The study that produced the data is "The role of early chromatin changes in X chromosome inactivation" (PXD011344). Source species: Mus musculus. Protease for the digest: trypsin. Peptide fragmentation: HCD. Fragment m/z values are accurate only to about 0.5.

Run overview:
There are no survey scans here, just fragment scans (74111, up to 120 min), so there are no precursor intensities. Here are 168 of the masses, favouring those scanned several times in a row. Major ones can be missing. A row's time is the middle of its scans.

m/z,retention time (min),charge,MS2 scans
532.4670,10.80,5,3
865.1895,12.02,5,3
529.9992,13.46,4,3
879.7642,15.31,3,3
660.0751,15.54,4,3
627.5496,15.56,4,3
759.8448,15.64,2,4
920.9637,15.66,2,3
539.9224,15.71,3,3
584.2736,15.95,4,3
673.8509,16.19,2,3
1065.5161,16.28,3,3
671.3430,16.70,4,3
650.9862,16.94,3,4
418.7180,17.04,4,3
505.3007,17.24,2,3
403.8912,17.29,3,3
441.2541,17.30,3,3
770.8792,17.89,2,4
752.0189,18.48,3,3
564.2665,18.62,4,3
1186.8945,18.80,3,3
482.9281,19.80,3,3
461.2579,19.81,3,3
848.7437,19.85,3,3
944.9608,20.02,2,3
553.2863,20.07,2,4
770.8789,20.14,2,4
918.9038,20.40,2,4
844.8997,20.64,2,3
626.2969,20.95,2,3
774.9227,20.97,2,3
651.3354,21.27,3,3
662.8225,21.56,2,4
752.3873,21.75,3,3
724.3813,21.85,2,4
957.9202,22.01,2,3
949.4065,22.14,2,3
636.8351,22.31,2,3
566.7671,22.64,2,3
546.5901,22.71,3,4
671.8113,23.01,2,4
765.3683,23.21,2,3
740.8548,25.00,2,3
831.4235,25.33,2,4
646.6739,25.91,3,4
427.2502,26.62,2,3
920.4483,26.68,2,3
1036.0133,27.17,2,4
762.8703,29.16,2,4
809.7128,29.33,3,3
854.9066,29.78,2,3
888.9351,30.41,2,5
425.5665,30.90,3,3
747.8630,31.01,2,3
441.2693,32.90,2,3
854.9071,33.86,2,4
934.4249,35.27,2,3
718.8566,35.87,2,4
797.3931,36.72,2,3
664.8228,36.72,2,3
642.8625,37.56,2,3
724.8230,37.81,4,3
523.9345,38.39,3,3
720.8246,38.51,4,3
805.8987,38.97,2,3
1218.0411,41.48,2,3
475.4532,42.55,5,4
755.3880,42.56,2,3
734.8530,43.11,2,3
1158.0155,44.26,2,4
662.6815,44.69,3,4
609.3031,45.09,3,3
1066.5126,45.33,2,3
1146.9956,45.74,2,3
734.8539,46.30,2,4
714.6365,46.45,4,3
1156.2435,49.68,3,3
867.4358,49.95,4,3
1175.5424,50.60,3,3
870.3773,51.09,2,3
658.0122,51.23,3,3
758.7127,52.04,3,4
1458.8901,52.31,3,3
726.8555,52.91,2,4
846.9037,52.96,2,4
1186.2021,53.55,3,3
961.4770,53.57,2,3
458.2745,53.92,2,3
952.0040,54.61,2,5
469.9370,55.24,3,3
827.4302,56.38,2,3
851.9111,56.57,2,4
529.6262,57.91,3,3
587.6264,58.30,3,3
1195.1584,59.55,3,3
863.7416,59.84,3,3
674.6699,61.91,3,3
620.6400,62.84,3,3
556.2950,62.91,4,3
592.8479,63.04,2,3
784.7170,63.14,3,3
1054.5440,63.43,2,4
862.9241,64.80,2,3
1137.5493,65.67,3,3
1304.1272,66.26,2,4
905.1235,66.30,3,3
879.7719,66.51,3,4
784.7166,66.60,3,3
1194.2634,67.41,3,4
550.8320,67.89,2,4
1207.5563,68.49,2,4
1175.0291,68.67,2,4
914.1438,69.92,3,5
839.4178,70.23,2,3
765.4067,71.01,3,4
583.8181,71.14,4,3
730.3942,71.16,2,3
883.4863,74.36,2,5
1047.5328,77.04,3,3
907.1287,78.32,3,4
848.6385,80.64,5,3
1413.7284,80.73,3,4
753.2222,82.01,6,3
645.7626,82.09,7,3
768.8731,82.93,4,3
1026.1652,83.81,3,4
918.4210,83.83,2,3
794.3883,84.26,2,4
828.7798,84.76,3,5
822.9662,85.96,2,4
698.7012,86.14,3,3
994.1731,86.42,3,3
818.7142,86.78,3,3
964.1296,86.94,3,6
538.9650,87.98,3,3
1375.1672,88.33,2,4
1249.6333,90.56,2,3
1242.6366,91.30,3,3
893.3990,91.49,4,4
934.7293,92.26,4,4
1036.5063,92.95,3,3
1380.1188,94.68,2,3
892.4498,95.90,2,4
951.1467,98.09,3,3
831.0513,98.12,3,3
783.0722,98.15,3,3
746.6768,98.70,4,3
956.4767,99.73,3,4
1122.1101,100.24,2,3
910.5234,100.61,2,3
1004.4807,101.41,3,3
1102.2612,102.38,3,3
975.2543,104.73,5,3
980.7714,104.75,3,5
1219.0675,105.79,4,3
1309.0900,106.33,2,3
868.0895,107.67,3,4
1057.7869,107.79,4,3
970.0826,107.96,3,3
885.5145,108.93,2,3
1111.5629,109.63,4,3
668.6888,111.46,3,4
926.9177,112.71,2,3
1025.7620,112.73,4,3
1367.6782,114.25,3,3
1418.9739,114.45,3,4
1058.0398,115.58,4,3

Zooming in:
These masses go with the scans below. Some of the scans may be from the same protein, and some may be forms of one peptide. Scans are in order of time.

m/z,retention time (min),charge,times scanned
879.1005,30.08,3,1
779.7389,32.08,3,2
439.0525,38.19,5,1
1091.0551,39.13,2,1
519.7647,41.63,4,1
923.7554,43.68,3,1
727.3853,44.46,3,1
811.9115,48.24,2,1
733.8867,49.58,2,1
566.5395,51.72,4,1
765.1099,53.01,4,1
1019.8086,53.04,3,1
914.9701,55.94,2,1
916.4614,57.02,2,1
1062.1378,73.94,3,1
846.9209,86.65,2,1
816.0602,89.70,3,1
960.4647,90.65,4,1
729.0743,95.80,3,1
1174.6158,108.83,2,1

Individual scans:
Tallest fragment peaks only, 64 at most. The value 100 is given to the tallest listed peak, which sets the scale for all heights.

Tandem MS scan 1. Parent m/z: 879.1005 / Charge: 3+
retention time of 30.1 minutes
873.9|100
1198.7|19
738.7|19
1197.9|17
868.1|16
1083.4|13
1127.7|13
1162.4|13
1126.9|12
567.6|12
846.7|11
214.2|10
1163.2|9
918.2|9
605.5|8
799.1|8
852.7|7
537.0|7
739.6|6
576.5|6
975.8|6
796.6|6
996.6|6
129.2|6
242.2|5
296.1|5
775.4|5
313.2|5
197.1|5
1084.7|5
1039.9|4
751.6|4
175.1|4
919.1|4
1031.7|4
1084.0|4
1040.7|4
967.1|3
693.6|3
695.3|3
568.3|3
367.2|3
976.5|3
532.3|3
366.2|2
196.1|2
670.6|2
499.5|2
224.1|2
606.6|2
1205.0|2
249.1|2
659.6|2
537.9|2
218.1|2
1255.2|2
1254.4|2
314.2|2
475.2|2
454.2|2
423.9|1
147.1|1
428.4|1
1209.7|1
Peptide: QLAASSQDMIDHEHPESTRLTIR
Confidence in the match: 99%
Assignments:
873.9|100 [none]
1198.7|19 [none]
738.7|19 [y12++]
1197.9|17 [y21++]
868.1|16 [none]
1083.4|13 [y18++]
1127.7|13 [none]
1162.4|13 [y20++]
1126.9|12 [y19++]
567.6|12 [none]
846.7|11 [y7]
214.2|10 [a2]
1163.2|9 [none]
918.2|9 [y15++]
605.5|8 [y10++]
799.1|8 [y21+++]
852.7|7 [y14++]
537.0|7 [y9++]
739.6|6 [none]
576.5|6 [none]
975.8|6 [none]
796.6|6 [none]
996.6|6 [none]
129.2|6 [none]
242.2|5 [b2]
296.1|5 [none]
775.4|5 [none]
313.2|5 [b3]
197.1|5 [none]
1084.7|5 [none]
1039.9|4 [y17++]
751.6|4 [none]
175.1|4 [y1]
919.1|4 [none]
1031.7|4 [none]
1084.0|4 [none]
1040.7|4 [none]
967.1|3 [none]
693.6|3 [none]
695.3|3 [none]
568.3|3 [none]
367.2|3 [none]
976.5|3 [none]
532.3|3 [none]
366.2|2 [none]
196.1|2 [none]
670.6|2 [none]
499.5|2 [none]
224.1|2 [none]
606.6|2 [none]
1205.0|2 [none]
249.1|2 [none]
659.6|2 [none]
537.9|2 [none]
218.1|2 [none]
1255.2|2 [none]
1254.4|2 [none]
314.2|2 [none]
475.2|2 [none]
454.2|2 [none]
423.9|1 [none]
147.1|1 [none]
428.4|1 [none]
1209.7|1 [none]

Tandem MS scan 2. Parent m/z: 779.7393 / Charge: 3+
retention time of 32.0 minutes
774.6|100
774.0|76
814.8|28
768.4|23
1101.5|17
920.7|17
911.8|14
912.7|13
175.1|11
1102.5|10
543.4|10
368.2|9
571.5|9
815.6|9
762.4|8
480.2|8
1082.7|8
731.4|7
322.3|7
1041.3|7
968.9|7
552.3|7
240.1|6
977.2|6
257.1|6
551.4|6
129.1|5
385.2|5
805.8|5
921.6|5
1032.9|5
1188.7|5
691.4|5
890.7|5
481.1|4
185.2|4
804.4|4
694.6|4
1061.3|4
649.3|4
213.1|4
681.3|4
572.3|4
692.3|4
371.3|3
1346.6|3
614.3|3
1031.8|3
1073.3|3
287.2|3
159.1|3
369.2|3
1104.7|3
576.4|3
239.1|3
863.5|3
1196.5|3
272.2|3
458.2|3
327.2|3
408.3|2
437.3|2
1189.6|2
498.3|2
Peptide: QQQLPDGTGRDLNAAEALQRR
Confidence in the match: 99%
Assignments:
774.6|100 [b15-H2O++]
774.0|76 [prec-H2O+++]
814.8|28 [y15++]
768.4|23 [none]
1101.5|17 [none]
920.7|17 [y17++]
911.8|14 [y17-H2O++ or y17-NH3++]
912.7|13 [none]
175.1|11 [y1]
1102.5|10 [none]
543.4|10 [y15+++]
368.2|9 [b3-NH3]
571.5|9 [y10++]
815.6|9 [none]
762.4|8 [none]
480.2|8 [b4-H2O]
1082.7|8 [none]
731.4|7 [none]
322.3|7 [y5++]
1041.3|7 [y19++]
968.9|7 [none]
552.3|7 [none]
240.1|6 [b2-NH3]
977.2|6 [y18++]
257.1|6 [b2]
551.4|6 [none]
129.1|5 [none]
385.2|5 [b3]
805.8|5 [none]
921.6|5 [none]
1032.9|5 [none]
1188.7|5 [none]
691.4|5 [none]
890.7|5 [none]
481.1|4 [none]
185.2|4 [none]
804.4|4 [none]
694.6|4 [none]
1061.3|4 [none]
649.3|4 [none]
213.1|4 [none]
681.3|4 [none]
572.3|4 [none]
692.3|4 [none]
371.3|3 [none]
1346.6|3 [none]
614.3|3 [none]
1031.8|3 [none]
1073.3|3 [none]
287.2|3 [none]
159.1|3 [none]
369.2|3 [b3-NH3 isotope]
1104.7|3 [none]
576.4|3 [none]
239.1|3 [b2-H2O]
863.5|3 [none]
1196.5|3 [b11]
272.2|3 [none]
458.2|3 [none]
327.2|3 [none]
408.3|2 [none]
437.3|2 [none]
1189.6|2 [none]
498.3|2 [b4]

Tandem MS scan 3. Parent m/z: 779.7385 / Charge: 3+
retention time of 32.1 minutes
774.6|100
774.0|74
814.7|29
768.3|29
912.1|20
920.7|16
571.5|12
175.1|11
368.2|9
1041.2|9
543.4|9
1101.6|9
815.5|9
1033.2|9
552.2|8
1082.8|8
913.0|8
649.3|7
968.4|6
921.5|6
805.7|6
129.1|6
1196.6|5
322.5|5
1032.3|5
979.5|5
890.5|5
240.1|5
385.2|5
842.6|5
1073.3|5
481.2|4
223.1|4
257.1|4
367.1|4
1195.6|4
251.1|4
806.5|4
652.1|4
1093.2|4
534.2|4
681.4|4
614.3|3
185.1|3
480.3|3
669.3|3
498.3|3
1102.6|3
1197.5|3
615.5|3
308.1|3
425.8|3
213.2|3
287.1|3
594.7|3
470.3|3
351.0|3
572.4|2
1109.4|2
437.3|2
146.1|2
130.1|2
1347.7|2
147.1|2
Same precursor as scan 2 and at about the same time. The peaks in common include that scan's b4, b11, y1, y10++, y15++, y15+++, y17++ and y19++.
Peptide: QQQLPDGTGRDLNAAEALQRR
Confidence in the match: 90%
Assignments:
774.6|100 [b15-H2O++]
774.0|74 [prec-H2O+++]
814.7|29 [y15++]
768.3|29 [none]
912.1|20 [none]
920.7|16 [y17++]
571.5|12 [y10++]
175.1|11 [y1]
368.2|9 [b3-NH3]
1041.2|9 [y19++]
543.4|9 [y15+++]
1101.6|9 [none]
815.5|9 [none]
1033.2|9 [none]
552.2|8 [none]
1082.8|8 [none]
913.0|8 [none]
649.3|7 [none]
968.4|6 [none]
921.5|6 [none]
805.7|6 [none]
129.1|6 [none]
1196.6|5 [b11]
322.5|5 [none]
1032.3|5 [none]
979.5|5 [none]
890.5|5 [none]
240.1|5 [b2-NH3]
385.2|5 [b3]
842.6|5 [none]
1073.3|5 [none]
481.2|4 [b4-NH3]
223.1|4 [none]
257.1|4 [b2]
367.1|4 [b3-H2O]
1195.6|4 [none]
251.1|4 [none]
806.5|4 [none]
652.1|4 [none]
1093.2|4 [none]
534.2|4 [none]
681.4|4 [none]
614.3|3 [none]
185.1|3 [none]
480.3|3 [b4-H2O]
669.3|3 [none]
498.3|3 [b4]
1102.6|3 [none]
1197.5|3 [b11 isotope]
615.5|3 [none]
308.1|3 [none]
425.8|3 [none]
213.2|3 [none]
287.1|3 [none]
594.7|3 [none]
470.3|3 [none]
351.0|3 [none]
572.4|2 [none]
1109.4|2 [none]
437.3|2 [none]
146.1|2 [none]
130.1|2 [none]
1347.7|2 [none]
147.1|2 [none]

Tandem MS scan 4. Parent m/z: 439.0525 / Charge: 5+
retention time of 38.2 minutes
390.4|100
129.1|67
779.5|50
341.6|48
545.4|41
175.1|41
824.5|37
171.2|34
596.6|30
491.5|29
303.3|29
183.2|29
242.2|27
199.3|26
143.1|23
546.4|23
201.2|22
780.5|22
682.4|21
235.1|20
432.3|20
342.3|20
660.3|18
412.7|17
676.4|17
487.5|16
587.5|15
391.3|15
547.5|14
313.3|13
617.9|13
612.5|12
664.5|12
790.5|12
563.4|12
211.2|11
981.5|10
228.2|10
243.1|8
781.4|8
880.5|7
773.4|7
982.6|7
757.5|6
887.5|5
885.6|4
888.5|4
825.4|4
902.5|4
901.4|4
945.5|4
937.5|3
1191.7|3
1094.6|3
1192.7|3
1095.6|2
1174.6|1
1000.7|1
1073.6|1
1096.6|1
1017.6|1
Peptide: LGAVGGNGFKVPLTTPHLEKR
Confidence in the match: 99%
Assignments:
390.4|100 [y6++]
129.1|67 [none]
779.5|50 [y6]
341.6|48 [y5++]
545.4|41 [y4]
175.1|41 [y1]
824.5|37 [none]
171.2|34 [b2]
596.6|30 [y10++]
491.5|29 [y8++]
303.3|29 [y2]
183.2|29 [none]
242.2|27 [b3]
199.3|26 [none]
143.1|23 [a2]
546.4|23 [none]
201.2|22 [none]
780.5|22 [y6 isotope]
682.4|21 [y5]
235.1|20 [none]
432.3|20 [y3]
342.3|20 [none]
660.3|18 [none]
412.7|17 [none]
676.4|17 [none]
487.5|16 [none]
587.5|15 [y10-H2O++ or b18+++]
391.3|15 [none]
547.5|14 [none]
313.3|13 [a4]
617.9|13 [y17+++]
612.5|12 [none]
664.5|12 [y5-H2O]
790.5|12 [none]
563.4|12 [none]
211.2|11 [none]
981.5|10 [y8]
228.2|10 [b6++]
243.1|8 [none]
781.4|8 [none]
880.5|7 [none]
773.4|7 [b9]
982.6|7 [none]
757.5|6 [none]
887.5|5 [none]
885.6|4 [none]
888.5|4 [none]
825.4|4 [none]
902.5|4 [none]
901.4|4 [b10]
945.5|4 [none]
937.5|3 [none]
1191.7|3 [y10]
1094.6|3 [y9]
1192.7|3 [y10 isotope]
1095.6|2 [y9 isotope]
1174.6|1 [none]
1000.7|1 [b11]
1073.6|1 [none]
1096.6|1 [none]
1017.6|1 [none]

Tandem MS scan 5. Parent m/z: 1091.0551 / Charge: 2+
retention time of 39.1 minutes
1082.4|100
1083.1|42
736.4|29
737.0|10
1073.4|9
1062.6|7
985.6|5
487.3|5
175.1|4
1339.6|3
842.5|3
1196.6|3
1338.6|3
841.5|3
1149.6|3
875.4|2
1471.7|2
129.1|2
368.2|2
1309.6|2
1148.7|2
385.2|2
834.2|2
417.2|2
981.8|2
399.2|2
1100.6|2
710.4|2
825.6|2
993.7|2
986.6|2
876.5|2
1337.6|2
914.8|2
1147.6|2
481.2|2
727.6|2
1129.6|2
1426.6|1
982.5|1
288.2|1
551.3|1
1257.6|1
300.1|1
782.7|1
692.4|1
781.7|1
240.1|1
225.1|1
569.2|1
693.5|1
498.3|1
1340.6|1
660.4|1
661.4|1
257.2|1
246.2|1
Compared with scan 3, the neutral mass is about 156.10 Da lighter. Recurring here: that scan's b11 and y1. Moved by the same mass, divided by the ion's charge: scan 3's y15++ to 736.4 (y14++ here), y17++ to 842.5 (y16++ here).
Peptide: QQQLPDGTGRDLNAAEALQR
Confidence in the match: 90%
Assignments:
1082.4|100 [prec-H2O++]
1083.1|42 [none]
736.4|29 [y14++]
737.0|10 [none]
1073.4|9 [none]
1062.6|7 [none]
985.6|5 [y9]
487.3|5 [y4]
175.1|4 [y1]
1339.6|3 [none]
842.5|3 [y16++]
1196.6|3 [b11]
1338.6|3 [none]
841.5|3 [none]
1149.6|3 [none]
875.4|2 [none]
1471.7|2 [y14]
129.1|2 [none]
368.2|2 [b3-NH3]
1309.6|2 [b12]
1148.7|2 [none]
385.2|2 [none]
834.2|2 [none]
417.2|2 [none]
981.8|2 [none]
399.2|2 [none]
1100.6|2 [none]
710.4|2 [none]
825.6|2 [none]
993.7|2 [none]
986.6|2 [y9 isotope]
876.5|2 [none]
1337.6|2 [none]
914.8|2 [none]
1147.6|2 [none]
481.2|2 [none]
727.6|2 [none]
1129.6|2 [none]
1426.6|1 [none]
982.5|1 [none]
288.2|1 [none]
551.3|1 [none]
1257.6|1 [none]
300.1|1 [none]
782.7|1 [none]
692.4|1 [none]
781.7|1 [none]
240.1|1 [none]
225.1|1 [none]
569.2|1 [none]
693.5|1 [none]
498.3|1 [none]
1340.6|1 [none]
660.4|1 [none]
661.4|1 [none]
257.2|1 [none]
246.2|1 [none]

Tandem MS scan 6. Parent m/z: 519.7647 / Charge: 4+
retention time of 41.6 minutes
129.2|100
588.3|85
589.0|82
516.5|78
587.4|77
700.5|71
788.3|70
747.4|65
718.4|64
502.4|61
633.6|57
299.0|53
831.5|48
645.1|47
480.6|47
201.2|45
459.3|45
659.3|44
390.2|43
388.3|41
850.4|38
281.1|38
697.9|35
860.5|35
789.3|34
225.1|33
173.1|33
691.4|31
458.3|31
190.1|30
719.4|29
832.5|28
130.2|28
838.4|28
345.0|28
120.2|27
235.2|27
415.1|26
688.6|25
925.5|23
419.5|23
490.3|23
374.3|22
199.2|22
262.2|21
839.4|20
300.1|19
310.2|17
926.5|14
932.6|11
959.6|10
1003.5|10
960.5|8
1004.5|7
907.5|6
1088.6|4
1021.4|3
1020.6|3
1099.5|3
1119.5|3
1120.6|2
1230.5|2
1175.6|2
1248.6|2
Peptide: SHYAAEEISEKLSQLQSR
Confidence in the match: 99%
Assignments:
129.2|100 [none]
588.3|85 [y10++]
589.0|82 [none]
516.5|78 [y13+++]
587.4|77 [none]
700.5|71 [none]
788.3|70 [b7]
747.4|65 [none]
718.4|64 [y6]
502.4|61 [none]
633.6|57 [none]
299.0|53 [none]
831.5|48 [y7]
645.1|47 [y11++]
480.6|47 [none]
201.2|45 [none]
459.3|45 [b4]
659.3|44 [b6]
390.2|43 [y3]
388.3|41 [b3]
850.4|38 [none]
281.1|38 [none]
697.9|35 [none]
860.5|35 [none]
789.3|34 [b7 isotope]
225.1|33 [b2]
173.1|33 [none]
691.4|31 [none]
458.3|31 [none]
190.1|30 [none]
719.4|29 [y6 isotope]
832.5|28 [y7 isotope]
130.2|28 [none]
838.4|28 [none]
345.0|28 [none]
120.2|27 [none]
235.2|27 [none]
415.1|26 [none]
688.6|25 [none]
925.5|23 [none]
419.5|23 [none]
490.3|23 [none]
374.3|22 [none]
199.2|22 [none]
262.2|21 [y2]
839.4|20 [none]
300.1|19 [none]
310.2|17 [none]
926.5|14 [none]
932.6|11 [none]
959.6|10 [y8]
1003.5|10 [none]
960.5|8 [y8 isotope]
1004.5|7 [none]
907.5|6 [none]
1088.6|4 [y9]
1021.4|3 [none]
1020.6|3 [none]
1099.5|3 [b10-H2O]
1119.5|3 [none]
1120.6|2 [none]
1230.5|2 [none]
1175.6|2 [y10]
1248.6|2 [none]

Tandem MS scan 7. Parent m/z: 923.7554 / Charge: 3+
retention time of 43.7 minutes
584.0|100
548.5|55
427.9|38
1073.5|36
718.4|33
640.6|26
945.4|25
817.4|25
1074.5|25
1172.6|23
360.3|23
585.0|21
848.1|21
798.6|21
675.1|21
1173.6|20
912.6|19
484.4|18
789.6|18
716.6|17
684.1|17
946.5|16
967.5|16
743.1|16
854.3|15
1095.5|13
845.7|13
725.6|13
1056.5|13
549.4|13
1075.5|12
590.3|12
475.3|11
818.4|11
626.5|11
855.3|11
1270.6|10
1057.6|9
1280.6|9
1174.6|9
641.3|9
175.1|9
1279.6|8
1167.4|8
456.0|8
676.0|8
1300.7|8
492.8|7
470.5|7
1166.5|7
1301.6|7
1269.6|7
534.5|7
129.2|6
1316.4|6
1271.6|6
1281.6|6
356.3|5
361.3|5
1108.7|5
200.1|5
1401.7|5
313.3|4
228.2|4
Peptide: HCAYEHDIQALSTQVQQVQDDGQR
Confidence in the match: 90%
Assignments:
584.0|100 [none]
548.5|55 [none]
427.9|38 [none]
1073.5|36 [y9]
718.4|33 [y6]
640.6|26 [none]
945.4|25 [y8]
817.4|25 [y7]
1074.5|25 [y9 isotope]
1172.6|23 [y10]
360.3|23 [y3]
585.0|21 [none]
848.1|21 [none]
798.6|21 [none]
675.1|21 [none]
1173.6|20 [y10 isotope]
912.6|19 [none]
484.4|18 [none]
789.6|18 [none]
716.6|17 [none]
684.1|17 [none]
946.5|16 [y8 isotope]
967.5|16 [none]
743.1|16 [none]
854.3|15 [none]
1095.5|13 [none]
845.7|13 [none]
725.6|13 [none]
1056.5|13 [y9-NH3]
549.4|13 [none]
1075.5|12 [none]
590.3|12 [y5]
475.3|11 [y4]
818.4|11 [y7 isotope]
626.5|11 [none]
855.3|11 [none]
1270.6|10 [none]
1057.6|9 [y9-NH3 isotope]
1280.6|9 [none]
1174.6|9 [none]
641.3|9 [none]
175.1|9 [y1]
1279.6|8 [none]
1167.4|8 [none]
456.0|8 [none]
676.0|8 [none]
1300.7|8 [y11]
492.8|7 [none]
470.5|7 [none]
1166.5|7 [none]
1301.6|7 [y11 isotope]
1269.6|7 [none]
534.5|7 [none]
129.2|6 [none]
1316.4|6 [none]
1271.6|6 [none]
1281.6|6 [none]
356.3|5 [none]
361.3|5 [y3 isotope]
1108.7|5 [none]
200.1|5 [none]
1401.7|5 [y12]
313.3|4 [none]
228.2|4 [none]

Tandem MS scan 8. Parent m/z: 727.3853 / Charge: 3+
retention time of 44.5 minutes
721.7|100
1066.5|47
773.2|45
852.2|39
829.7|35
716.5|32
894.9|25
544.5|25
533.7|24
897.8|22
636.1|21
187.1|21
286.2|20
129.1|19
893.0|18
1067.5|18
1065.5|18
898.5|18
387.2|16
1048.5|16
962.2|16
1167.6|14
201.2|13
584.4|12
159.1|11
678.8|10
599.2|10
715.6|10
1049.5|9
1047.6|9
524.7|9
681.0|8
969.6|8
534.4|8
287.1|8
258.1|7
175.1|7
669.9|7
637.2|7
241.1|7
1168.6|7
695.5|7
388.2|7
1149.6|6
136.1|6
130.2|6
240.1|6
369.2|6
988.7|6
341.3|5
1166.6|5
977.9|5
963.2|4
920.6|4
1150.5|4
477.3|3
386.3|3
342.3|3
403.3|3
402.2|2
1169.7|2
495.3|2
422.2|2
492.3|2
Peptide: EQQHLLASADTGRDLTGVLR
Confidence in the match: 99%
Assignments:
721.7|100 [prec-H2O+++]
1066.5|47 [none]
773.2|45 [y7]
852.2|39 [none]
829.7|35 [y16++]
716.5|32 [y14++]
894.9|25 [none]
544.5|25 [y10++]
533.7|24 [none]
897.8|22 [none]
636.1|21 [b5]
187.1|21 [none]
286.2|20 [none]
129.1|19 [none]
893.0|18 [none]
1067.5|18 [none]
1065.5|18 [none]
898.5|18 [y17++]
387.2|16 [y3 or y7++]
1048.5|16 [none]
962.2|16 [y18++]
1167.6|14 [none]
201.2|13 [none]
584.4|12 [none]
159.1|11 [none]
678.8|10 [none]
599.2|10 [y17+++]
715.6|10 [none]
1049.5|9 [none]
1047.6|9 [none]
524.7|9 [none]
681.0|8 [y13++]
969.6|8 [none]
534.4|8 [none]
287.1|8 [none]
258.1|7 [b2]
175.1|7 [y1]
669.9|7 [none]
637.2|7 [none]
241.1|7 [none]
1168.6|7 [none]
695.5|7 [none]
388.2|7 [none]
1149.6|6 [none]
136.1|6 [none]
130.2|6 [none]
240.1|6 [none]
369.2|6 [none]
988.7|6 [none]
341.3|5 [none]
1166.6|5 [none]
977.9|5 [none]
963.2|4 [none]
920.6|4 [none]
1150.5|4 [none]
477.3|3 [none]
386.3|3 [none]
342.3|3 [none]
403.3|3 [none]
402.2|2 [none]
1169.7|2 [none]
495.3|2 [none]
422.2|2 [none]
492.3|2 [none]

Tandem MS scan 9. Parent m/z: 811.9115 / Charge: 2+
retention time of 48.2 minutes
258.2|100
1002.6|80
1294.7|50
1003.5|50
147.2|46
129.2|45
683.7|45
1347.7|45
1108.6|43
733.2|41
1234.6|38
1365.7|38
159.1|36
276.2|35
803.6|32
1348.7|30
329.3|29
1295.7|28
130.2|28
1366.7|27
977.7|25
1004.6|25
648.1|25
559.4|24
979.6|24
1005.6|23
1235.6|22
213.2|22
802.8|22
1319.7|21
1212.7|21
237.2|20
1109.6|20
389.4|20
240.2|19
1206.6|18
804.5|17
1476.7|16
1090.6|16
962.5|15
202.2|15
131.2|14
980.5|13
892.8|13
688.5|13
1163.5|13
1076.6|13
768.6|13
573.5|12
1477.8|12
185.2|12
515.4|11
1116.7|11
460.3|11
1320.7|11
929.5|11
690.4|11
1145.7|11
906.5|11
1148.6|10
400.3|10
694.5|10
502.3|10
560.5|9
Peptide: SAVAWEERFSALEK
Confidence in the match: 99%
Assignments:
258.2|100 [b3]
1002.6|80 [none]
1294.7|50 [y10]
1003.5|50 [none]
147.2|46 [y1]
129.2|45 [y1-H2O]
683.7|45 [y11++]
1347.7|45 [b12]
1108.6|43 [y9]
733.2|41 [y12++]
1234.6|38 [b11]
1365.7|38 [y11]
159.1|36 [none]
276.2|35 [y2]
803.6|32 [none]
1348.7|30 [b12 isotope]
329.3|29 [b4]
1295.7|28 [y10 isotope]
130.2|28 [none]
1366.7|27 [y11 isotope]
977.7|25 [none]
1004.6|25 [none]
648.1|25 [y10++]
559.4|24 [none]
979.6|24 [y8]
1005.6|23 [none]
1235.6|22 [b11 isotope]
213.2|22 [none]
802.8|22 [prec-H2O++]
1319.7|21 [a12]
1212.7|21 [none]
237.2|20 [none]
1109.6|20 [y9 isotope]
389.4|20 [y3]
240.2|19 [b3-H2O]
1206.6|18 [a11]
804.5|17 [none]
1476.7|16 [b13]
1090.6|16 [y9-H2O]
962.5|15 [y8-NH3]
202.2|15 [none]
131.2|14 [none]
980.5|13 [y8 isotope]
892.8|13 [none]
688.5|13 [none]
1163.5|13 [b10]
1076.6|13 [b9]
768.6|13 [y13++]
573.5|12 [none]
1477.8|12 [b13 isotope]
185.2|12 [none]
515.4|11 [b5]
1116.7|11 [none]
460.3|11 [y4]
1320.7|11 [none]
929.5|11 [b8]
690.4|11 [none]
1145.7|11 [b10-H2O]
906.5|11 [none]
1148.6|10 [none]
400.3|10 [none]
694.5|10 [y6]
502.3|10 [none]
560.5|9 [none]

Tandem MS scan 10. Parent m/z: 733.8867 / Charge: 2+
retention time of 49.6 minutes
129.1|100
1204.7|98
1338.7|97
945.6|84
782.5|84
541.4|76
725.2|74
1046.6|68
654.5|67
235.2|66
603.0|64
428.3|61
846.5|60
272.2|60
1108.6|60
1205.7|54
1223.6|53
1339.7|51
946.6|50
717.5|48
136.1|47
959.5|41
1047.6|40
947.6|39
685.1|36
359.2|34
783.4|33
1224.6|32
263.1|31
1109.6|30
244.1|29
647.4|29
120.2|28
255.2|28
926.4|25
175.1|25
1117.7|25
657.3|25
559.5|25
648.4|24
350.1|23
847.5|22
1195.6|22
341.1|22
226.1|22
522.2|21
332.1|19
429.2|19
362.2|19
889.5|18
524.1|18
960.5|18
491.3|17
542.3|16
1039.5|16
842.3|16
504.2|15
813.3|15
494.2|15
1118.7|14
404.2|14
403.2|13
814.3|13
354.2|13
Peptide: QDLALQDAAHKTR
Confidence in the match: 98%
Assignments:
129.1|100 [none]
1204.7|98 [none]
1338.7|97 [y12]
945.6|84 [none]
782.5|84 [none]
541.4|76 [y4 or b5]
725.2|74 [prec-H2O++]
1046.6|68 [none]
654.5|67 [none]
235.2|66 [none]
603.0|64 [none]
428.3|61 [b4]
846.5|60 [none]
272.2|60 [none]
1108.6|60 [none]
1205.7|54 [none]
1223.6|53 [y11]
1339.7|51 [y12 isotope]
946.6|50 [none]
717.5|48 [none]
136.1|47 [none]
959.5|41 [none]
1047.6|40 [none]
947.6|39 [none]
685.1|36 [none]
359.2|34 [none]
783.4|33 [none]
1224.6|32 [y11 isotope]
263.1|31 [none]
1109.6|30 [none]
244.1|29 [b2]
647.4|29 [none]
120.2|28 [none]
255.2|28 [none]
926.4|25 [b9 or y8]
175.1|25 [y1]
1117.7|25 [none]
657.3|25 [none]
559.5|25 [none]
648.4|24 [none]
350.1|23 [none]
847.5|22 [none]
1195.6|22 [none]
341.1|22 [none]
226.1|22 [b2-H2O]
522.2|21 [none]
332.1|19 [none]
429.2|19 [b4 isotope]
362.2|19 [none]
889.5|18 [none]
524.1|18 [none]
960.5|18 [none]
491.3|17 [none]
542.3|16 [none]
1039.5|16 [y9]
842.3|16 [none]
504.2|15 [none]
813.3|15 [none]
494.2|15 [none]
1118.7|14 [none]
404.2|14 [y3]
403.2|13 [none]
814.3|13 [none]
354.2|13 [none]

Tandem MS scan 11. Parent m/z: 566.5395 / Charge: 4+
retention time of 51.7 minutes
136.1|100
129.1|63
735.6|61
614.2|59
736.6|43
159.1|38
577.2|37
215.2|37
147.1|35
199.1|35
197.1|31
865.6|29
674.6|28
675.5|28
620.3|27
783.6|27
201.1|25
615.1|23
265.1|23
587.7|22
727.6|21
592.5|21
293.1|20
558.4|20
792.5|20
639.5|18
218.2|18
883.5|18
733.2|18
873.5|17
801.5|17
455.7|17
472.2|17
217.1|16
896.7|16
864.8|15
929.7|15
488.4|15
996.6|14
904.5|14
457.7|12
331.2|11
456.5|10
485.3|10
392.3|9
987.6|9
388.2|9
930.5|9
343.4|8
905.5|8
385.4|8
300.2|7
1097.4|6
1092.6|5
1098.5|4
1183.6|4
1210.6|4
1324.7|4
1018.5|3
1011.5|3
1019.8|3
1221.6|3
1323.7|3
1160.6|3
Peptide: ELYEYCIKEGYADKNLIAK
Confidence in the match: 99%
Assignments:
136.1|100 [Y immonium]
129.1|63 [y1-H2O]
735.6|61 [none]
614.2|59 [none]
736.6|43 [none]
159.1|38 [none]
577.2|37 [y15+++]
215.2|37 [a2]
147.1|35 [y1]
199.1|35 [none]
197.1|31 [none]
865.6|29 [none]
674.6|28 [y17+++]
675.5|28 [none]
620.3|27 [y16+++]
783.6|27 [y14++]
201.1|25 [y2-NH3]
615.1|23 [none]
265.1|23 [none]
587.7|22 [none]
727.6|21 [none]
592.5|21 [none]
293.1|20 [none]
558.4|20 [y5]
792.5|20 [none]
639.5|18 [none]
218.2|18 [y2]
883.5|18 [none]
733.2|18 [none]
873.5|17 [none]
801.5|17 [y7]
455.7|17 [none]
472.2|17 [none]
217.1|16 [none]
896.7|16 [none]
864.8|15 [y15++]
929.7|15 [y16++]
488.4|15 [y13+++]
996.6|14 [none]
904.5|14 [none]
457.7|12 [none]
331.2|11 [y3]
456.5|10 [none]
485.3|10 [none]
392.3|9 [none]
987.6|9 [none]
388.2|9 [b3-H2O]
930.5|9 [none]
343.4|8 [none]
905.5|8 [none]
385.4|8 [none]
300.2|7 [none]
1097.4|6 [none]
1092.6|5 [y10]
1098.5|4 [none]
1183.6|4 [none]
1210.6|4 [b10-H2O]
1324.7|4 [none]
1018.5|3 [y9-NH3]
1011.5|3 [y17++]
1019.8|3 [none]
1221.6|3 [y11]
1323.7|3 [none]
1160.6|3 [none]

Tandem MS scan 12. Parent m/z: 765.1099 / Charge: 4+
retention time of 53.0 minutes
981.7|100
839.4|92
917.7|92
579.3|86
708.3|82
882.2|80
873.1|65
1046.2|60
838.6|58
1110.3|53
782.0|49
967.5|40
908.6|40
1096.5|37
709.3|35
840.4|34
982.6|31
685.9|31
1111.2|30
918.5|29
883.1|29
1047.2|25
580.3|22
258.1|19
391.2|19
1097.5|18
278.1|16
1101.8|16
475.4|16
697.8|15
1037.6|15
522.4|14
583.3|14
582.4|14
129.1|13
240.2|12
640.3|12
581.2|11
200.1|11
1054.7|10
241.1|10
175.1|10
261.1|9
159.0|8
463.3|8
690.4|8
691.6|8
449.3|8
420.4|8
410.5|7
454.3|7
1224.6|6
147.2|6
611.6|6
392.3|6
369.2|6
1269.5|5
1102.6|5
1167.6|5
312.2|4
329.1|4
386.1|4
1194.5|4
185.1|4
Peptide: SSEAAHGATLPTRGPELSAQEQMEGMLCR
Confidence in the match: 99%
Assignments:
981.7|100 [b20++]
839.4|92 [y7]
917.7|92 [b19++]
579.3|86 [y5]
708.3|82 [y6]
882.2|80 [b18++]
873.1|65 [b18-H2O++]
1046.2|60 [b21++]
838.6|58 [b17++]
1110.3|53 [b22++]
782.0|49 [b16++]
967.5|40 [y8]
908.6|40 [b19-H2O++]
1096.5|37 [y9]
709.3|35 [y6 isotope]
840.4|34 [y7 isotope]
982.6|31 [none]
685.9|31 [none]
1111.2|30 [none]
918.5|29 [none]
883.1|29 [none]
1047.2|25 [none]
580.3|22 [y5 isotope]
258.1|19 [none]
391.2|19 [y3]
1097.5|18 [y9 isotope]
278.1|16 [y2]
1101.8|16 [none]
475.4|16 [none]
697.8|15 [b21+++]
1037.6|15 [none]
522.4|14 [y4]
583.3|14 [b6]
582.4|14 [none]
129.1|13 [none]
240.2|12 [none]
640.3|12 [b7]
581.2|11 [none]
200.1|11 [none]
1054.7|10 [none]
241.1|10 [none]
175.1|10 [y1 or b2]
261.1|9 [y2-NH3]
159.0|8 [none]
463.3|8 [b10++]
690.4|8 [y6-H2O]
691.6|8 [none]
449.3|8 [none]
420.4|8 [y7++]
410.5|7 [none]
454.3|7 [none]
1224.6|6 [y10]
147.2|6 [a2]
611.6|6 [none]
392.3|6 [y3 isotope]
369.2|6 [none]
1269.5|5 [none]
1102.6|5 [none]
1167.6|5 [none]
312.2|4 [none]
329.1|4 [none]
386.1|4 [none]
1194.5|4 [none]
185.1|4 [none]

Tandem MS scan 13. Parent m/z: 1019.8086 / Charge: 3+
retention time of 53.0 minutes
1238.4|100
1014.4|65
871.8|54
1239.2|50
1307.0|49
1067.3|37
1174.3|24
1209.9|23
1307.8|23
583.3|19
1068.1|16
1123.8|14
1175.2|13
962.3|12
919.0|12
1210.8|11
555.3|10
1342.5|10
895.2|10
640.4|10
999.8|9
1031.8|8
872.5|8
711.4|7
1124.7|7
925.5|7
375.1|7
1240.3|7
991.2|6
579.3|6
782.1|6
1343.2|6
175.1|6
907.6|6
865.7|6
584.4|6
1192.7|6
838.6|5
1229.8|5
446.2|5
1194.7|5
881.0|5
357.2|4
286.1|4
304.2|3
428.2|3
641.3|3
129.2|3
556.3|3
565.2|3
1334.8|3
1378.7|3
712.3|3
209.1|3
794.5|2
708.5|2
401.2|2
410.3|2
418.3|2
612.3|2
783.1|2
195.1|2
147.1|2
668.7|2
The same neutral mass as scan 12, in a different charge state and at about the same time. Shared peaks include scan 12's b6, b7, b16++, b17++, y5 and y6.
Peptide: SSEAAHGATLPTRGPELSAQEQMEGMLCR
Confidence in the match: 99%
Assignments:
1238.4|100 [y23++]
1014.4|65 [none]
871.8|54 [y24+++]
1239.2|50 [none]
1307.0|49 [y24++]
1067.3|37 [y19++]
1174.3|24 [y21++]
1209.9|23 [y22++]
1307.8|23 [none]
583.3|19 [b6]
1068.1|16 [none]
1123.8|14 [y20++ or b12]
1175.2|13 [none]
962.3|12 [y27+++ or b28+++]
919.0|12 [y26+++]
1210.8|11 [none]
555.3|10 [a6]
1342.5|10 [y25++]
895.2|10 [y25+++]
640.4|10 [b7]
999.8|9 [none]
1031.8|8 [none]
872.5|8 [none]
711.4|7 [b8]
1124.7|7 [none]
925.5|7 [b10]
375.1|7 [b4]
1240.3|7 [none]
991.2|6 [none]
579.3|6 [y5]
782.1|6 [b16++]
1343.2|6 [none]
175.1|6 [none]
907.6|6 [b10-H2O]
865.7|6 [none]
584.4|6 [b6 isotope]
1192.7|6 [none]
838.6|5 [b17++]
1229.8|5 [none]
446.2|5 [b5]
1194.7|5 [none]
881.0|5 [y16-H2O++]
357.2|4 [b4-H2O]
286.1|4 [b3-H2O]
304.2|3 [b3]
428.2|3 [b5-H2O]
641.3|3 [b7 isotope]
129.2|3 [none]
556.3|3 [none]
565.2|3 [b6-H2O]
1334.8|3 [none]
1378.7|3 [none]
712.3|3 [b8 isotope]
209.1|3 [none]
794.5|2 [b9-H2O]
708.5|2 [y6]
401.2|2 [none]
410.3|2 [none]
418.3|2 [none]
612.3|2 [none]
783.1|2 [none]
195.1|2 [none]
147.1|2 [a2]
668.7|2 [none]

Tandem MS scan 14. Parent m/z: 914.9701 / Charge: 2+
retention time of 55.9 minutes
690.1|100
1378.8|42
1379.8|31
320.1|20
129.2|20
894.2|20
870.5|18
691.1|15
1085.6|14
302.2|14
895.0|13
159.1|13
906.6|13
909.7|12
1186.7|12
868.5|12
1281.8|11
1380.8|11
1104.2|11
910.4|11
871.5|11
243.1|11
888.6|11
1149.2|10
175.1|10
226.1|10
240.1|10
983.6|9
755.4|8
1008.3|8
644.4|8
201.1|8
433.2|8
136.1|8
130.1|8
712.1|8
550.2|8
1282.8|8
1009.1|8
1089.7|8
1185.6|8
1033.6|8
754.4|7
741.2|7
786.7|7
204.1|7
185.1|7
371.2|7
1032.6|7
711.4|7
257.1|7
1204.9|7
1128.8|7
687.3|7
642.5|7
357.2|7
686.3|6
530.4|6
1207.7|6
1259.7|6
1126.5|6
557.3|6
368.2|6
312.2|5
Peptide: AM[+15.9949]TMPPVSQPEGSIVLR
Confidence in the match: 90%
Assignments:
690.1|100 [y13++]
1378.8|42 [y13]
1379.8|31 [y13 isotope]
320.1|20 [b3]
129.2|20 [none]
894.2|20 [none]
870.5|18 [y8]
691.1|15 [none]
1085.6|14 [y10]
302.2|14 [b3-H2O]
895.0|13 [none]
159.1|13 [none]
906.6|13 [none]
909.7|12 [none]
1186.7|12 [none]
868.5|12 [none]
1281.8|11 [y12]
1380.8|11 [none]
1104.2|11 [none]
910.4|11 [none]
871.5|11 [y8 isotope]
243.1|11 [none]
888.6|11 [none]
1149.2|10 [none]
175.1|10 [y1]
226.1|10 [none]
240.1|10 [none]
983.6|9 [none]
755.4|8 [y7-H2O or y14++]
1008.3|8 [none]
644.4|8 [y6]
201.1|8 [b2-H2O]
433.2|8 [b4-H2O]
136.1|8 [none]
130.1|8 [none]
712.1|8 [none]
550.2|8 [none]
1282.8|8 [y12 isotope]
1009.1|8 [none]
1089.7|8 [none]
1185.6|8 [b11]
1033.6|8 [none]
754.4|7 [none]
741.2|7 [none]
786.7|7 [none]
204.1|7 [none]
185.1|7 [none]
371.2|7 [none]
1032.6|7 [none]
711.4|7 [none]
257.1|7 [none]
1204.9|7 [none]
1128.8|7 [none]
687.3|7 [none]
642.5|7 [none]
357.2|7 [none]
686.3|6 [none]
530.4|6 [none]
1207.7|6 [none]
1259.7|6 [none]
1126.5|6 [none]
557.3|6 [none]
368.2|6 [none]
312.2|5 [none]

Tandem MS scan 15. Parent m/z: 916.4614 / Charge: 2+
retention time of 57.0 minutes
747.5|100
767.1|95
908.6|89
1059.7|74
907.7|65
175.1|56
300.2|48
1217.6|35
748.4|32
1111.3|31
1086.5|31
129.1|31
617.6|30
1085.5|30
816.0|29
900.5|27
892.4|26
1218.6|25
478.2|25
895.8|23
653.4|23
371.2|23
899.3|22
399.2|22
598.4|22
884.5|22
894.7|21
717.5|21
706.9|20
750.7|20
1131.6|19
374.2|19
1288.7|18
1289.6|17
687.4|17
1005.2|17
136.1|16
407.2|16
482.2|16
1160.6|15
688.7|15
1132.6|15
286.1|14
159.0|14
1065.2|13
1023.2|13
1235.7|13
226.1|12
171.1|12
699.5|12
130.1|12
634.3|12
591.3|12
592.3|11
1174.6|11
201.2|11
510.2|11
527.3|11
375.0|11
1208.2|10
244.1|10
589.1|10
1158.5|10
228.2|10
Peptide: LGEVQAGWEDLRATMR
Confidence in the match: 99%
Assignments:
747.5|100 [y6]
767.1|95 [y13++]
908.6|89 [none]
1059.7|74 [none]
907.7|65 [prec-H2O++]
175.1|56 [y1]
300.2|48 [b3]
1217.6|35 [y10-NH3]
748.4|32 [y6 isotope]
1111.3|31 [none]
1086.5|31 [none]
129.1|31 [none]
617.6|30 [y10++]
1085.5|30 [b10]
816.0|29 [none]
900.5|27 [none]
892.4|26 [none]
1218.6|25 [y10-NH3 isotope]
478.2|25 [y4]
895.8|23 [none]
653.4|23 [y11++]
371.2|23 [a4]
899.3|22 [none]
399.2|22 [b4]
598.4|22 [b6]
884.5|22 [none]
894.7|21 [none]
717.5|21 [y12++]
706.9|20 [none]
750.7|20 [none]
1131.6|19 [none]
374.2|19 [none]
1288.7|18 [y11-NH3]
1289.6|17 [y11-NH3 isotope]
687.4|17 [none]
1005.2|17 [none]
136.1|16 [none]
407.2|16 [y3]
482.2|16 [none]
1160.6|15 [y9-NH3]
688.7|15 [none]
1132.6|15 [none]
286.1|14 [none]
159.0|14 [W immonium]
1065.2|13 [none]
1023.2|13 [none]
1235.7|13 [none]
226.1|12 [none]
171.1|12 [b2]
699.5|12 [none]
130.1|12 [none]
634.3|12 [y5]
591.3|12 [none]
592.3|11 [none]
1174.6|11 [none]
201.2|11 [none]
510.2|11 [b5-NH3]
527.3|11 [b5]
375.0|11 [none]
1208.2|10 [none]
244.1|10 [none]
589.1|10 [none]
1158.5|10 [none]
228.2|10 [none]

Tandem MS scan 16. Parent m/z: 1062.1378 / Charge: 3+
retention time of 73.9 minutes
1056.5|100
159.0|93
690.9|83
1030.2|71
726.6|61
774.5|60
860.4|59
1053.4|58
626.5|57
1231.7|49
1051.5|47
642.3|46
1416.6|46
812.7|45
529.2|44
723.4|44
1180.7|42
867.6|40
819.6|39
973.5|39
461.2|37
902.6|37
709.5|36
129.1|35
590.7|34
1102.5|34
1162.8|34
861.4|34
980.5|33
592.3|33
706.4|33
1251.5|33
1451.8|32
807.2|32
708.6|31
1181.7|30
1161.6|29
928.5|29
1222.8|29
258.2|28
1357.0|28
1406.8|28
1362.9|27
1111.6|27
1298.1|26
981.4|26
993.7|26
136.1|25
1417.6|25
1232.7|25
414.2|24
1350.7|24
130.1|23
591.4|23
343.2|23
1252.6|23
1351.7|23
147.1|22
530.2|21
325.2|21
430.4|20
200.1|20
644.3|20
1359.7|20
Peptide: AQQFYRDAAEAEAWMGEQELHMMGQEK
Confidence in the match: 99%
Assignments:
1056.5|100 [prec-H2O+++]
159.0|93 [W immonium]
690.9|83 [b12++]
1030.2|71 [none]
726.6|61 [b13++]
774.5|60 [y13++]
860.4|59 [y7]
1053.4|58 [none]
626.5|57 [b11++]
1231.7|49 [b21++]
1051.5|47 [b9]
642.3|46 [none]
1416.6|46 [y12]
812.7|45 [none]
529.2|44 [none]
723.4|44 [y6]
1180.7|42 [b10]
867.6|40 [y14++]
819.6|39 [b14++]
973.5|39 [y8]
461.2|37 [y4]
902.6|37 [none]
709.5|36 [none]
129.1|35 [y1-H2O]
590.7|34 [b10++]
1102.5|34 [y9]
1162.8|34 [none]
861.4|34 [y7 isotope]
980.5|33 [b8]
592.3|33 [y5]
706.4|33 [none]
1251.5|33 [b11]
1451.8|32 [b13]
807.2|32 [none]
708.6|31 [none]
1181.7|30 [b10 isotope]
1161.6|29 [none]
928.5|29 [none]
1222.8|29 [b21-H2O++]
258.2|28 [y2-H2O]
1357.0|28 [none]
1406.8|28 [none]
1362.9|27 [b23++]
1111.6|27 [none]
1298.1|26 [none]
981.4|26 [b8 isotope]
993.7|26 [none]
136.1|25 [Y immonium]
1417.6|25 [y12 isotope]
1232.7|25 [none]
414.2|24 [none]
1350.7|24 [none]
130.1|23 [none]
591.4|23 [none]
343.2|23 [none]
1252.6|23 [b11 isotope]
1351.7|23 [none]
147.1|22 [y1]
530.2|21 [none]
325.2|21 [none]
430.4|20 [none]
200.1|20 [b2]
644.3|20 [none]
1359.7|20 [y11]

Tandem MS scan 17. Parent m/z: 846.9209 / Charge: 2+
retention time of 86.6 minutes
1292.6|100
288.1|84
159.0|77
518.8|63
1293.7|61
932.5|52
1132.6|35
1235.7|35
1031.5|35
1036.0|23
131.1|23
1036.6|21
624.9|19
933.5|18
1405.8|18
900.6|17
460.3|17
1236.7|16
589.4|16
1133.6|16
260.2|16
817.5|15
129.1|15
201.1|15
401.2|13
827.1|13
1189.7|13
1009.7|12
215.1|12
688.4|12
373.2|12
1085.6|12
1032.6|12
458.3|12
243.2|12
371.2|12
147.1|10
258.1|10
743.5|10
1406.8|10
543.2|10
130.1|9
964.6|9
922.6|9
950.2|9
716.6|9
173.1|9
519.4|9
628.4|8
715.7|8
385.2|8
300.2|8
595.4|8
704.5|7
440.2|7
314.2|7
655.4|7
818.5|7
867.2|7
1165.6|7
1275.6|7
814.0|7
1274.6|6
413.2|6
Peptide: SAELGCTVDEVESLIK
Confidence in the match: 99%
Assignments:
1292.6|100 [y12]
288.1|84 [b3]
159.0|77 [b2]
518.8|63 [none]
1293.7|61 [y12 isotope]
932.5|52 [y8]
1132.6|35 [y10]
1235.7|35 [y11]
1031.5|35 [y9]
1036.0|23 [none]
131.1|23 [a2]
1036.6|21 [none]
624.9|19 [none]
933.5|18 [y8 isotope]
1405.8|18 [y13]
900.6|17 [none]
460.3|17 [y4]
1236.7|16 [y11 isotope]
589.4|16 [y5]
1133.6|16 [y10 isotope]
260.2|16 [y2]
817.5|15 [y7]
129.1|15 [y1-H2O]
201.1|15 [none]
401.2|13 [b4]
827.1|13 [none]
1189.7|13 [none]
1009.7|12 [none]
215.1|12 [none]
688.4|12 [y6]
373.2|12 [y3 or a4]
1085.6|12 [none]
1032.6|12 [y9 isotope]
458.3|12 [b5]
243.2|12 [y2-NH3]
371.2|12 [none]
147.1|10 [y1]
258.1|10 [none]
743.5|10 [none]
1406.8|10 [y13 isotope]
543.2|10 [b6-H2O]
130.1|9 [none]
964.6|9 [none]
922.6|9 [none]
950.2|9 [none]
716.6|9 [none]
173.1|9 [none]
519.4|9 [none]
628.4|8 [none]
715.7|8 [none]
385.2|8 [none]
300.2|8 [none]
595.4|8 [none]
704.5|7 [none]
440.2|7 [b5-H2O]
314.2|7 [none]
655.4|7 [none]
818.5|7 [y7 isotope]
867.2|7 [none]
1165.6|7 [none]
1275.6|7 [y12-NH3]
814.0|7 [none]
1274.6|6 [y12-H2O]
413.2|6 [none]

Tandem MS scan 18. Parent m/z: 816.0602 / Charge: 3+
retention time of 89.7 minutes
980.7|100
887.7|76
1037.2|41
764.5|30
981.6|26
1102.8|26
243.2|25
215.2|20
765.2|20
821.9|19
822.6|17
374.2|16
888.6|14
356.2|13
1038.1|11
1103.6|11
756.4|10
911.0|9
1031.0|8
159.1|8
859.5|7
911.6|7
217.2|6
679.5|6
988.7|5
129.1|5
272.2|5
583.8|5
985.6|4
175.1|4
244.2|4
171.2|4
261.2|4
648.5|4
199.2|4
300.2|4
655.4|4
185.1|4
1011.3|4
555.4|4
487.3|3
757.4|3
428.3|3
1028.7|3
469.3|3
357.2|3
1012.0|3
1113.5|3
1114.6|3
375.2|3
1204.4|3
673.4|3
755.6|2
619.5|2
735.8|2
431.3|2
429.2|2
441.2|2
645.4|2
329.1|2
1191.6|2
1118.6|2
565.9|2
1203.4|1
Peptide: ELMLWMDGINLQMDAQERPR
Confidence in the match: 99%
Assignments:
980.7|100 [y16++]
887.7|76 [y15++]
1037.2|41 [y17++]
764.5|30 [y13++]
981.6|26 [none]
1102.8|26 [y18++]
243.2|25 [b2]
215.2|20 [a2]
765.2|20 [none]
821.9|19 [y14++]
822.6|17 [none]
374.2|16 [b3]
888.6|14 [none]
356.2|13 [b3-H2O]
1038.1|11 [none]
1103.6|11 [none]
756.4|10 [y6]
911.0|9 [none]
1031.0|8 [none]
159.1|8 [W immonium]
859.5|7 [none]
911.6|7 [none]
217.2|6 [none]
679.5|6 [y11++]
988.7|5 [none]
129.1|5 [none]
272.2|5 [y2]
583.8|5 [none]
985.6|4 [none]
175.1|4 [y1]
244.2|4 [none]
171.2|4 [none]
261.2|4 [none]
648.5|4 [none]
199.2|4 [none]
300.2|4 [none]
655.4|4 [b5-H2O]
185.1|4 [none]
1011.3|4 [none]
555.4|4 [none]
487.3|3 [b4]
757.4|3 [y6 isotope]
428.3|3 [y3]
1028.7|3 [none]
469.3|3 [b4-H2O]
357.2|3 [b3-H2O isotope]
1012.0|3 [none]
1113.5|3 [y9-NH3]
1114.6|3 [none]
375.2|3 [b3 isotope]
1204.4|3 [none]
673.4|3 [b5]
755.6|2 [none]
619.5|2 [none]
735.8|2 [none]
431.3|2 [none]
429.2|2 [none]
441.2|2 [none]
645.4|2 [none]
329.1|2 [none]
1191.6|2 [none]
1118.6|2 [none]
565.9|2 [none]
1203.4|1 [none]

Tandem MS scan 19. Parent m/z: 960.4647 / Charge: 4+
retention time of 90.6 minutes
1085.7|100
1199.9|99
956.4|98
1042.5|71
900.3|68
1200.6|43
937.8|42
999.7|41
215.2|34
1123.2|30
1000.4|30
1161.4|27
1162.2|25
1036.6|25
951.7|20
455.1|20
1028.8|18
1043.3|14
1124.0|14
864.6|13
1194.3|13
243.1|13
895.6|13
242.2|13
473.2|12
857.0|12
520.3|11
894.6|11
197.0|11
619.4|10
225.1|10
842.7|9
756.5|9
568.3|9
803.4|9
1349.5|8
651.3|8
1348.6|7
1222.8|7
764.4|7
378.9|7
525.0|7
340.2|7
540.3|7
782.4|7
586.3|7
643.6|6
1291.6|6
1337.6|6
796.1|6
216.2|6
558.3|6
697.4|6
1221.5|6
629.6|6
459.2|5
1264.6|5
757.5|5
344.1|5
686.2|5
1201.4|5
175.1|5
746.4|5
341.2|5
Peptide: ELDDLEQWIQEREVVAASHELGQDYEHVTMLR
Confidence in the match: 99%
Assignments:
1085.7|100 [y27+++]
1199.9|99 [y30+++]
956.4|98 [prec-H2O++++]
1042.5|71 [y26+++]
900.3|68 [none]
1200.6|43 [none]
937.8|42 [y24+++]
999.7|41 [y25+++]
215.2|34 [a2]
1123.2|30 [y28+++]
1000.4|30 [none]
1161.4|27 [y29+++]
1162.2|25 [none]
1036.6|25 [none]
951.7|20 [none]
455.1|20 [b4-H2O]
1028.8|18 [y18++ or b26+++]
1043.3|14 [none]
1124.0|14 [none]
864.6|13 [y14++]
1194.3|13 [none]
243.1|13 [b2]
895.6|13 [none]
242.2|13 [none]
473.2|12 [b4]
857.0|12 [y22+++]
520.3|11 [y4]
894.6|11 [none]
197.0|11 [none]
619.4|10 [y5]
225.1|10 [b2-H2O]
842.7|9 [none]
756.5|9 [y6]
568.3|9 [b5-H2O]
803.4|9 [none]
1349.5|8 [y23++]
651.3|8 [none]
1348.6|7 [y11]
1222.8|7 [none]
764.4|7 [none]
378.9|7 [y6++]
525.0|7 [y8++]
340.2|7 [b3-H2O]
540.3|7 [none]
782.4|7 [none]
586.3|7 [b5]
643.6|6 [none]
1291.6|6 [y10]
1337.6|6 [none]
796.1|6 [y13++]
216.2|6 [none]
558.3|6 [a5]
697.4|6 [b6-H2O]
1221.5|6 [none]
629.6|6 [y16+++]
459.2|5 [none]
1264.6|5 [none]
757.5|5 [y6 isotope]
344.1|5 [none]
686.2|5 [y18+++]
1201.4|5 [none]
175.1|5 [y1]
746.4|5 [none]
341.2|5 [none]

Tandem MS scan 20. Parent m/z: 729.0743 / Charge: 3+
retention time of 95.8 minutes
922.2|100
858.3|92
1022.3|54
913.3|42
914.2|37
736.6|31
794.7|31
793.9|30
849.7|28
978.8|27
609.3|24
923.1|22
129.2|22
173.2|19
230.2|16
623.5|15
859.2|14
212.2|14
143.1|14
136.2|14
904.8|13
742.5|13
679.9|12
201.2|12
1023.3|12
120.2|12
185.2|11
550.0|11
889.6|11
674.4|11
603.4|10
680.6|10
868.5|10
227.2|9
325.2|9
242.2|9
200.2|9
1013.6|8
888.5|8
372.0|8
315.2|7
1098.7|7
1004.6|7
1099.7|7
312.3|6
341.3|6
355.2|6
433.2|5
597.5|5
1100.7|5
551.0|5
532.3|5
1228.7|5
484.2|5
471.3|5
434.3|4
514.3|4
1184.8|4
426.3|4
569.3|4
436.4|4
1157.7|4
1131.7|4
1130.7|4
Peptide: AASLQQDLLFLQDQLGLRR
Confidence in the match: 99%
Assignments:
922.2|100 [y15++]
858.3|92 [y14++]
1022.3|54 [y17++]
913.3|42 [y15-H2O++]
914.2|37 [none]
736.6|31 [y12++]
794.7|31 [none]
793.9|30 [y13++]
849.7|28 [none]
978.8|27 [y16++]
609.3|24 [none]
923.1|22 [none]
129.2|22 [none]
173.2|19 [none]
230.2|16 [b3]
623.5|15 [y10++]
859.2|14 [none]
212.2|14 [b3-H2O]
143.1|14 [b2]
136.2|14 [none]
904.8|13 [none]
742.5|13 [y6]
679.9|12 [y11++]
201.2|12 [none]
1023.3|12 [none]
120.2|12 [F immonium]
185.2|11 [none]
550.0|11 [y9++]
889.6|11 [none]
674.4|11 [none]
603.4|10 [none]
680.6|10 [none]
868.5|10 [none]
227.2|9 [none]
325.2|9 [b4-H2O]
242.2|9 [none]
200.2|9 [none]
1013.6|8 [none]
888.5|8 [none]
372.0|8 [y6++]
315.2|7 [a4]
1098.7|7 [y9]
1004.6|7 [none]
1099.7|7 [none]
312.3|6 [none]
341.3|6 [none]
355.2|6 [none]
433.2|5 [none]
597.5|5 [y5-NH3]
1100.7|5 [none]
551.0|5 [none]
532.3|5 [none]
1228.7|5 [y10-NH3]
484.2|5 [none]
471.3|5 [b5]
434.3|4 [none]
514.3|4 [none]
1184.8|4 [none]
426.3|4 [y3-H2O]
569.3|4 [none]
436.4|4 [none]
1157.7|4 [none]
1131.7|4 [none]
1130.7|4 [none]

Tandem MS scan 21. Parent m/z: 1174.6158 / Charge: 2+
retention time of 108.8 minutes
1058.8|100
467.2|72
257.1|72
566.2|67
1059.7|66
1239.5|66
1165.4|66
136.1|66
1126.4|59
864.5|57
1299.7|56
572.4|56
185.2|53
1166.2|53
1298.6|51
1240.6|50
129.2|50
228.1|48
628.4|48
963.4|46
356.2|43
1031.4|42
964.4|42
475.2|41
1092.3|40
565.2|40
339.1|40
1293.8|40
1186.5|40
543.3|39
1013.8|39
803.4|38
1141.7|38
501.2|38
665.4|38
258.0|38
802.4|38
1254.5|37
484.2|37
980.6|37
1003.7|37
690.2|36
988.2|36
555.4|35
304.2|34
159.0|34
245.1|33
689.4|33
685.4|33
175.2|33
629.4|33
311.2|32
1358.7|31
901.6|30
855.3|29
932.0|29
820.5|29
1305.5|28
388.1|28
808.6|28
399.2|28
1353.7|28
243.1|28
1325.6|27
Peptide: QQVQVVGLQEYLVTCADDVIK
Confidence in the match: 90%
Assignments:
1058.8|100 [none]
467.2|72 [b4-NH3]
257.1|72 [b2]
566.2|67 [b5-NH3]
1059.7|66 [none]
1239.5|66 [y11]
1165.4|66 [prec-H2O++]
136.1|66 [Y immonium]
1126.4|59 [none]
864.5|57 [y8]
1299.7|56 [none]
572.4|56 [none]
185.2|53 [none]
1166.2|53 [none]
1298.6|51 [none]
1240.6|50 [y11 isotope]
129.2|50 [y1-H2O]
228.1|48 [none]
628.4|48 [none]
963.4|46 [y9]
356.2|43 [b3]
1031.4|42 [none]
964.4|42 [none]
475.2|41 [none]
1092.3|40 [none]
565.2|40 [b5-H2O]
339.1|40 [b3-NH3]
1293.8|40 [none]
1186.5|40 [none]
543.3|39 [none]
1013.8|39 [none]
803.4|38 [none]
1141.7|38 [none]
501.2|38 [none]
665.4|38 [b6-NH3]
258.0|38 [none]
802.4|38 [none]
1254.5|37 [none]
484.2|37 [b4]
980.6|37 [b9]
1003.7|37 [none]
690.2|36 [none]
988.2|36 [none]
555.4|35 [none]
304.2|34 [none]
159.0|34 [none]
245.1|33 [none]
689.4|33 [none]
685.4|33 [none]
175.2|33 [none]
629.4|33 [none]
311.2|32 [none]
1358.7|31 [none]
901.6|30 [none]
855.3|29 [none]
932.0|29 [none]
820.5|29 [none]
1305.5|28 [none]
388.1|28 [none]
808.6|28 [none]
399.2|28 [none]
1353.7|28 [none]
243.1|28 [y2-NH3]
1325.6|27 [none]

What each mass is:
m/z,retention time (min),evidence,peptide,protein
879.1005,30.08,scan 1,QLAASSQDMIDHEHPESTRLTIR,Sptbn2
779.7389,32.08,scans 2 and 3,QQQLPDGTGRDLNAAEALQRR,Sptbn2
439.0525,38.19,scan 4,LGAVGGNGFKVPLTTPHLEKR,Elp1
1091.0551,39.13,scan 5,QQQLPDGTGRDLNAAEALQR,Sptbn2
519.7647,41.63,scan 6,SHYAAEEISEKLSQLQSR,Sptbn2
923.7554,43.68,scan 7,HCAYEHDIQALSTQVQQVQDDGQR,Sptbn2
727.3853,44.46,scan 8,EQQHLLASADTGRDLTGVLR,Sptbn2
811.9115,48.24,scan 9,SAVAWEERFSALEK,Sptbn2
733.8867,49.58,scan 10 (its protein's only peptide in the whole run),QDLALQDAAHKTR,Disc1 (rests on one peptide)
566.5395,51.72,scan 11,ELYEYCIKEGYADKNLIAK,Bud31
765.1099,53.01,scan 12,SSEAAHGATLPTRGPELSAQEQMEGMLCR,Sptbn2
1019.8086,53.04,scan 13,SSEAAHGATLPTRGPELSAQEQMEGMLCR,Sptbn2
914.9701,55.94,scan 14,AM[+15.9949]TMPPVSQPEGSIVLR,Sptbn2
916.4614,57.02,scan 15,LGEVQAGWEDLRATMR,Sptbn2
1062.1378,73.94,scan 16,AQQFYRDAAEAEAWMGEQELHMMGQEK,Sptbn2
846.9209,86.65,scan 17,SAELGCTVDEVESLIK,Sptbn2
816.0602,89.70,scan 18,ELMLWMDGINLQMDAQERPR,Sptbn2
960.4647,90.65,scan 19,ELDDLEQWIQEREVVAASHELGQDYEHVTMLR,Sptbn2
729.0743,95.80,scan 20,AASLQQDLLFLQDQLGLRR,Haus5
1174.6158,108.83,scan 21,QQVQVVGLQEYLVTCADDVIK,Kif2c

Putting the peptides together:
- Scans 1, 2, 3, 5, 6, 7, 8, 9, 12, 13, 14, 15, 16, 17, 18 and 19: 14 peptides of Spectrin beta chain (Sptbn2, Q68FG2). These scans cover residues 659-678, 1040-1055, 1590-1616, 1646-1668, 1702-1733, 1821-1865, 1918-1937, 1977-1994, 2038-2053, 2061-2074, 2199-2227 and 2352-2368 of its 2388 residues.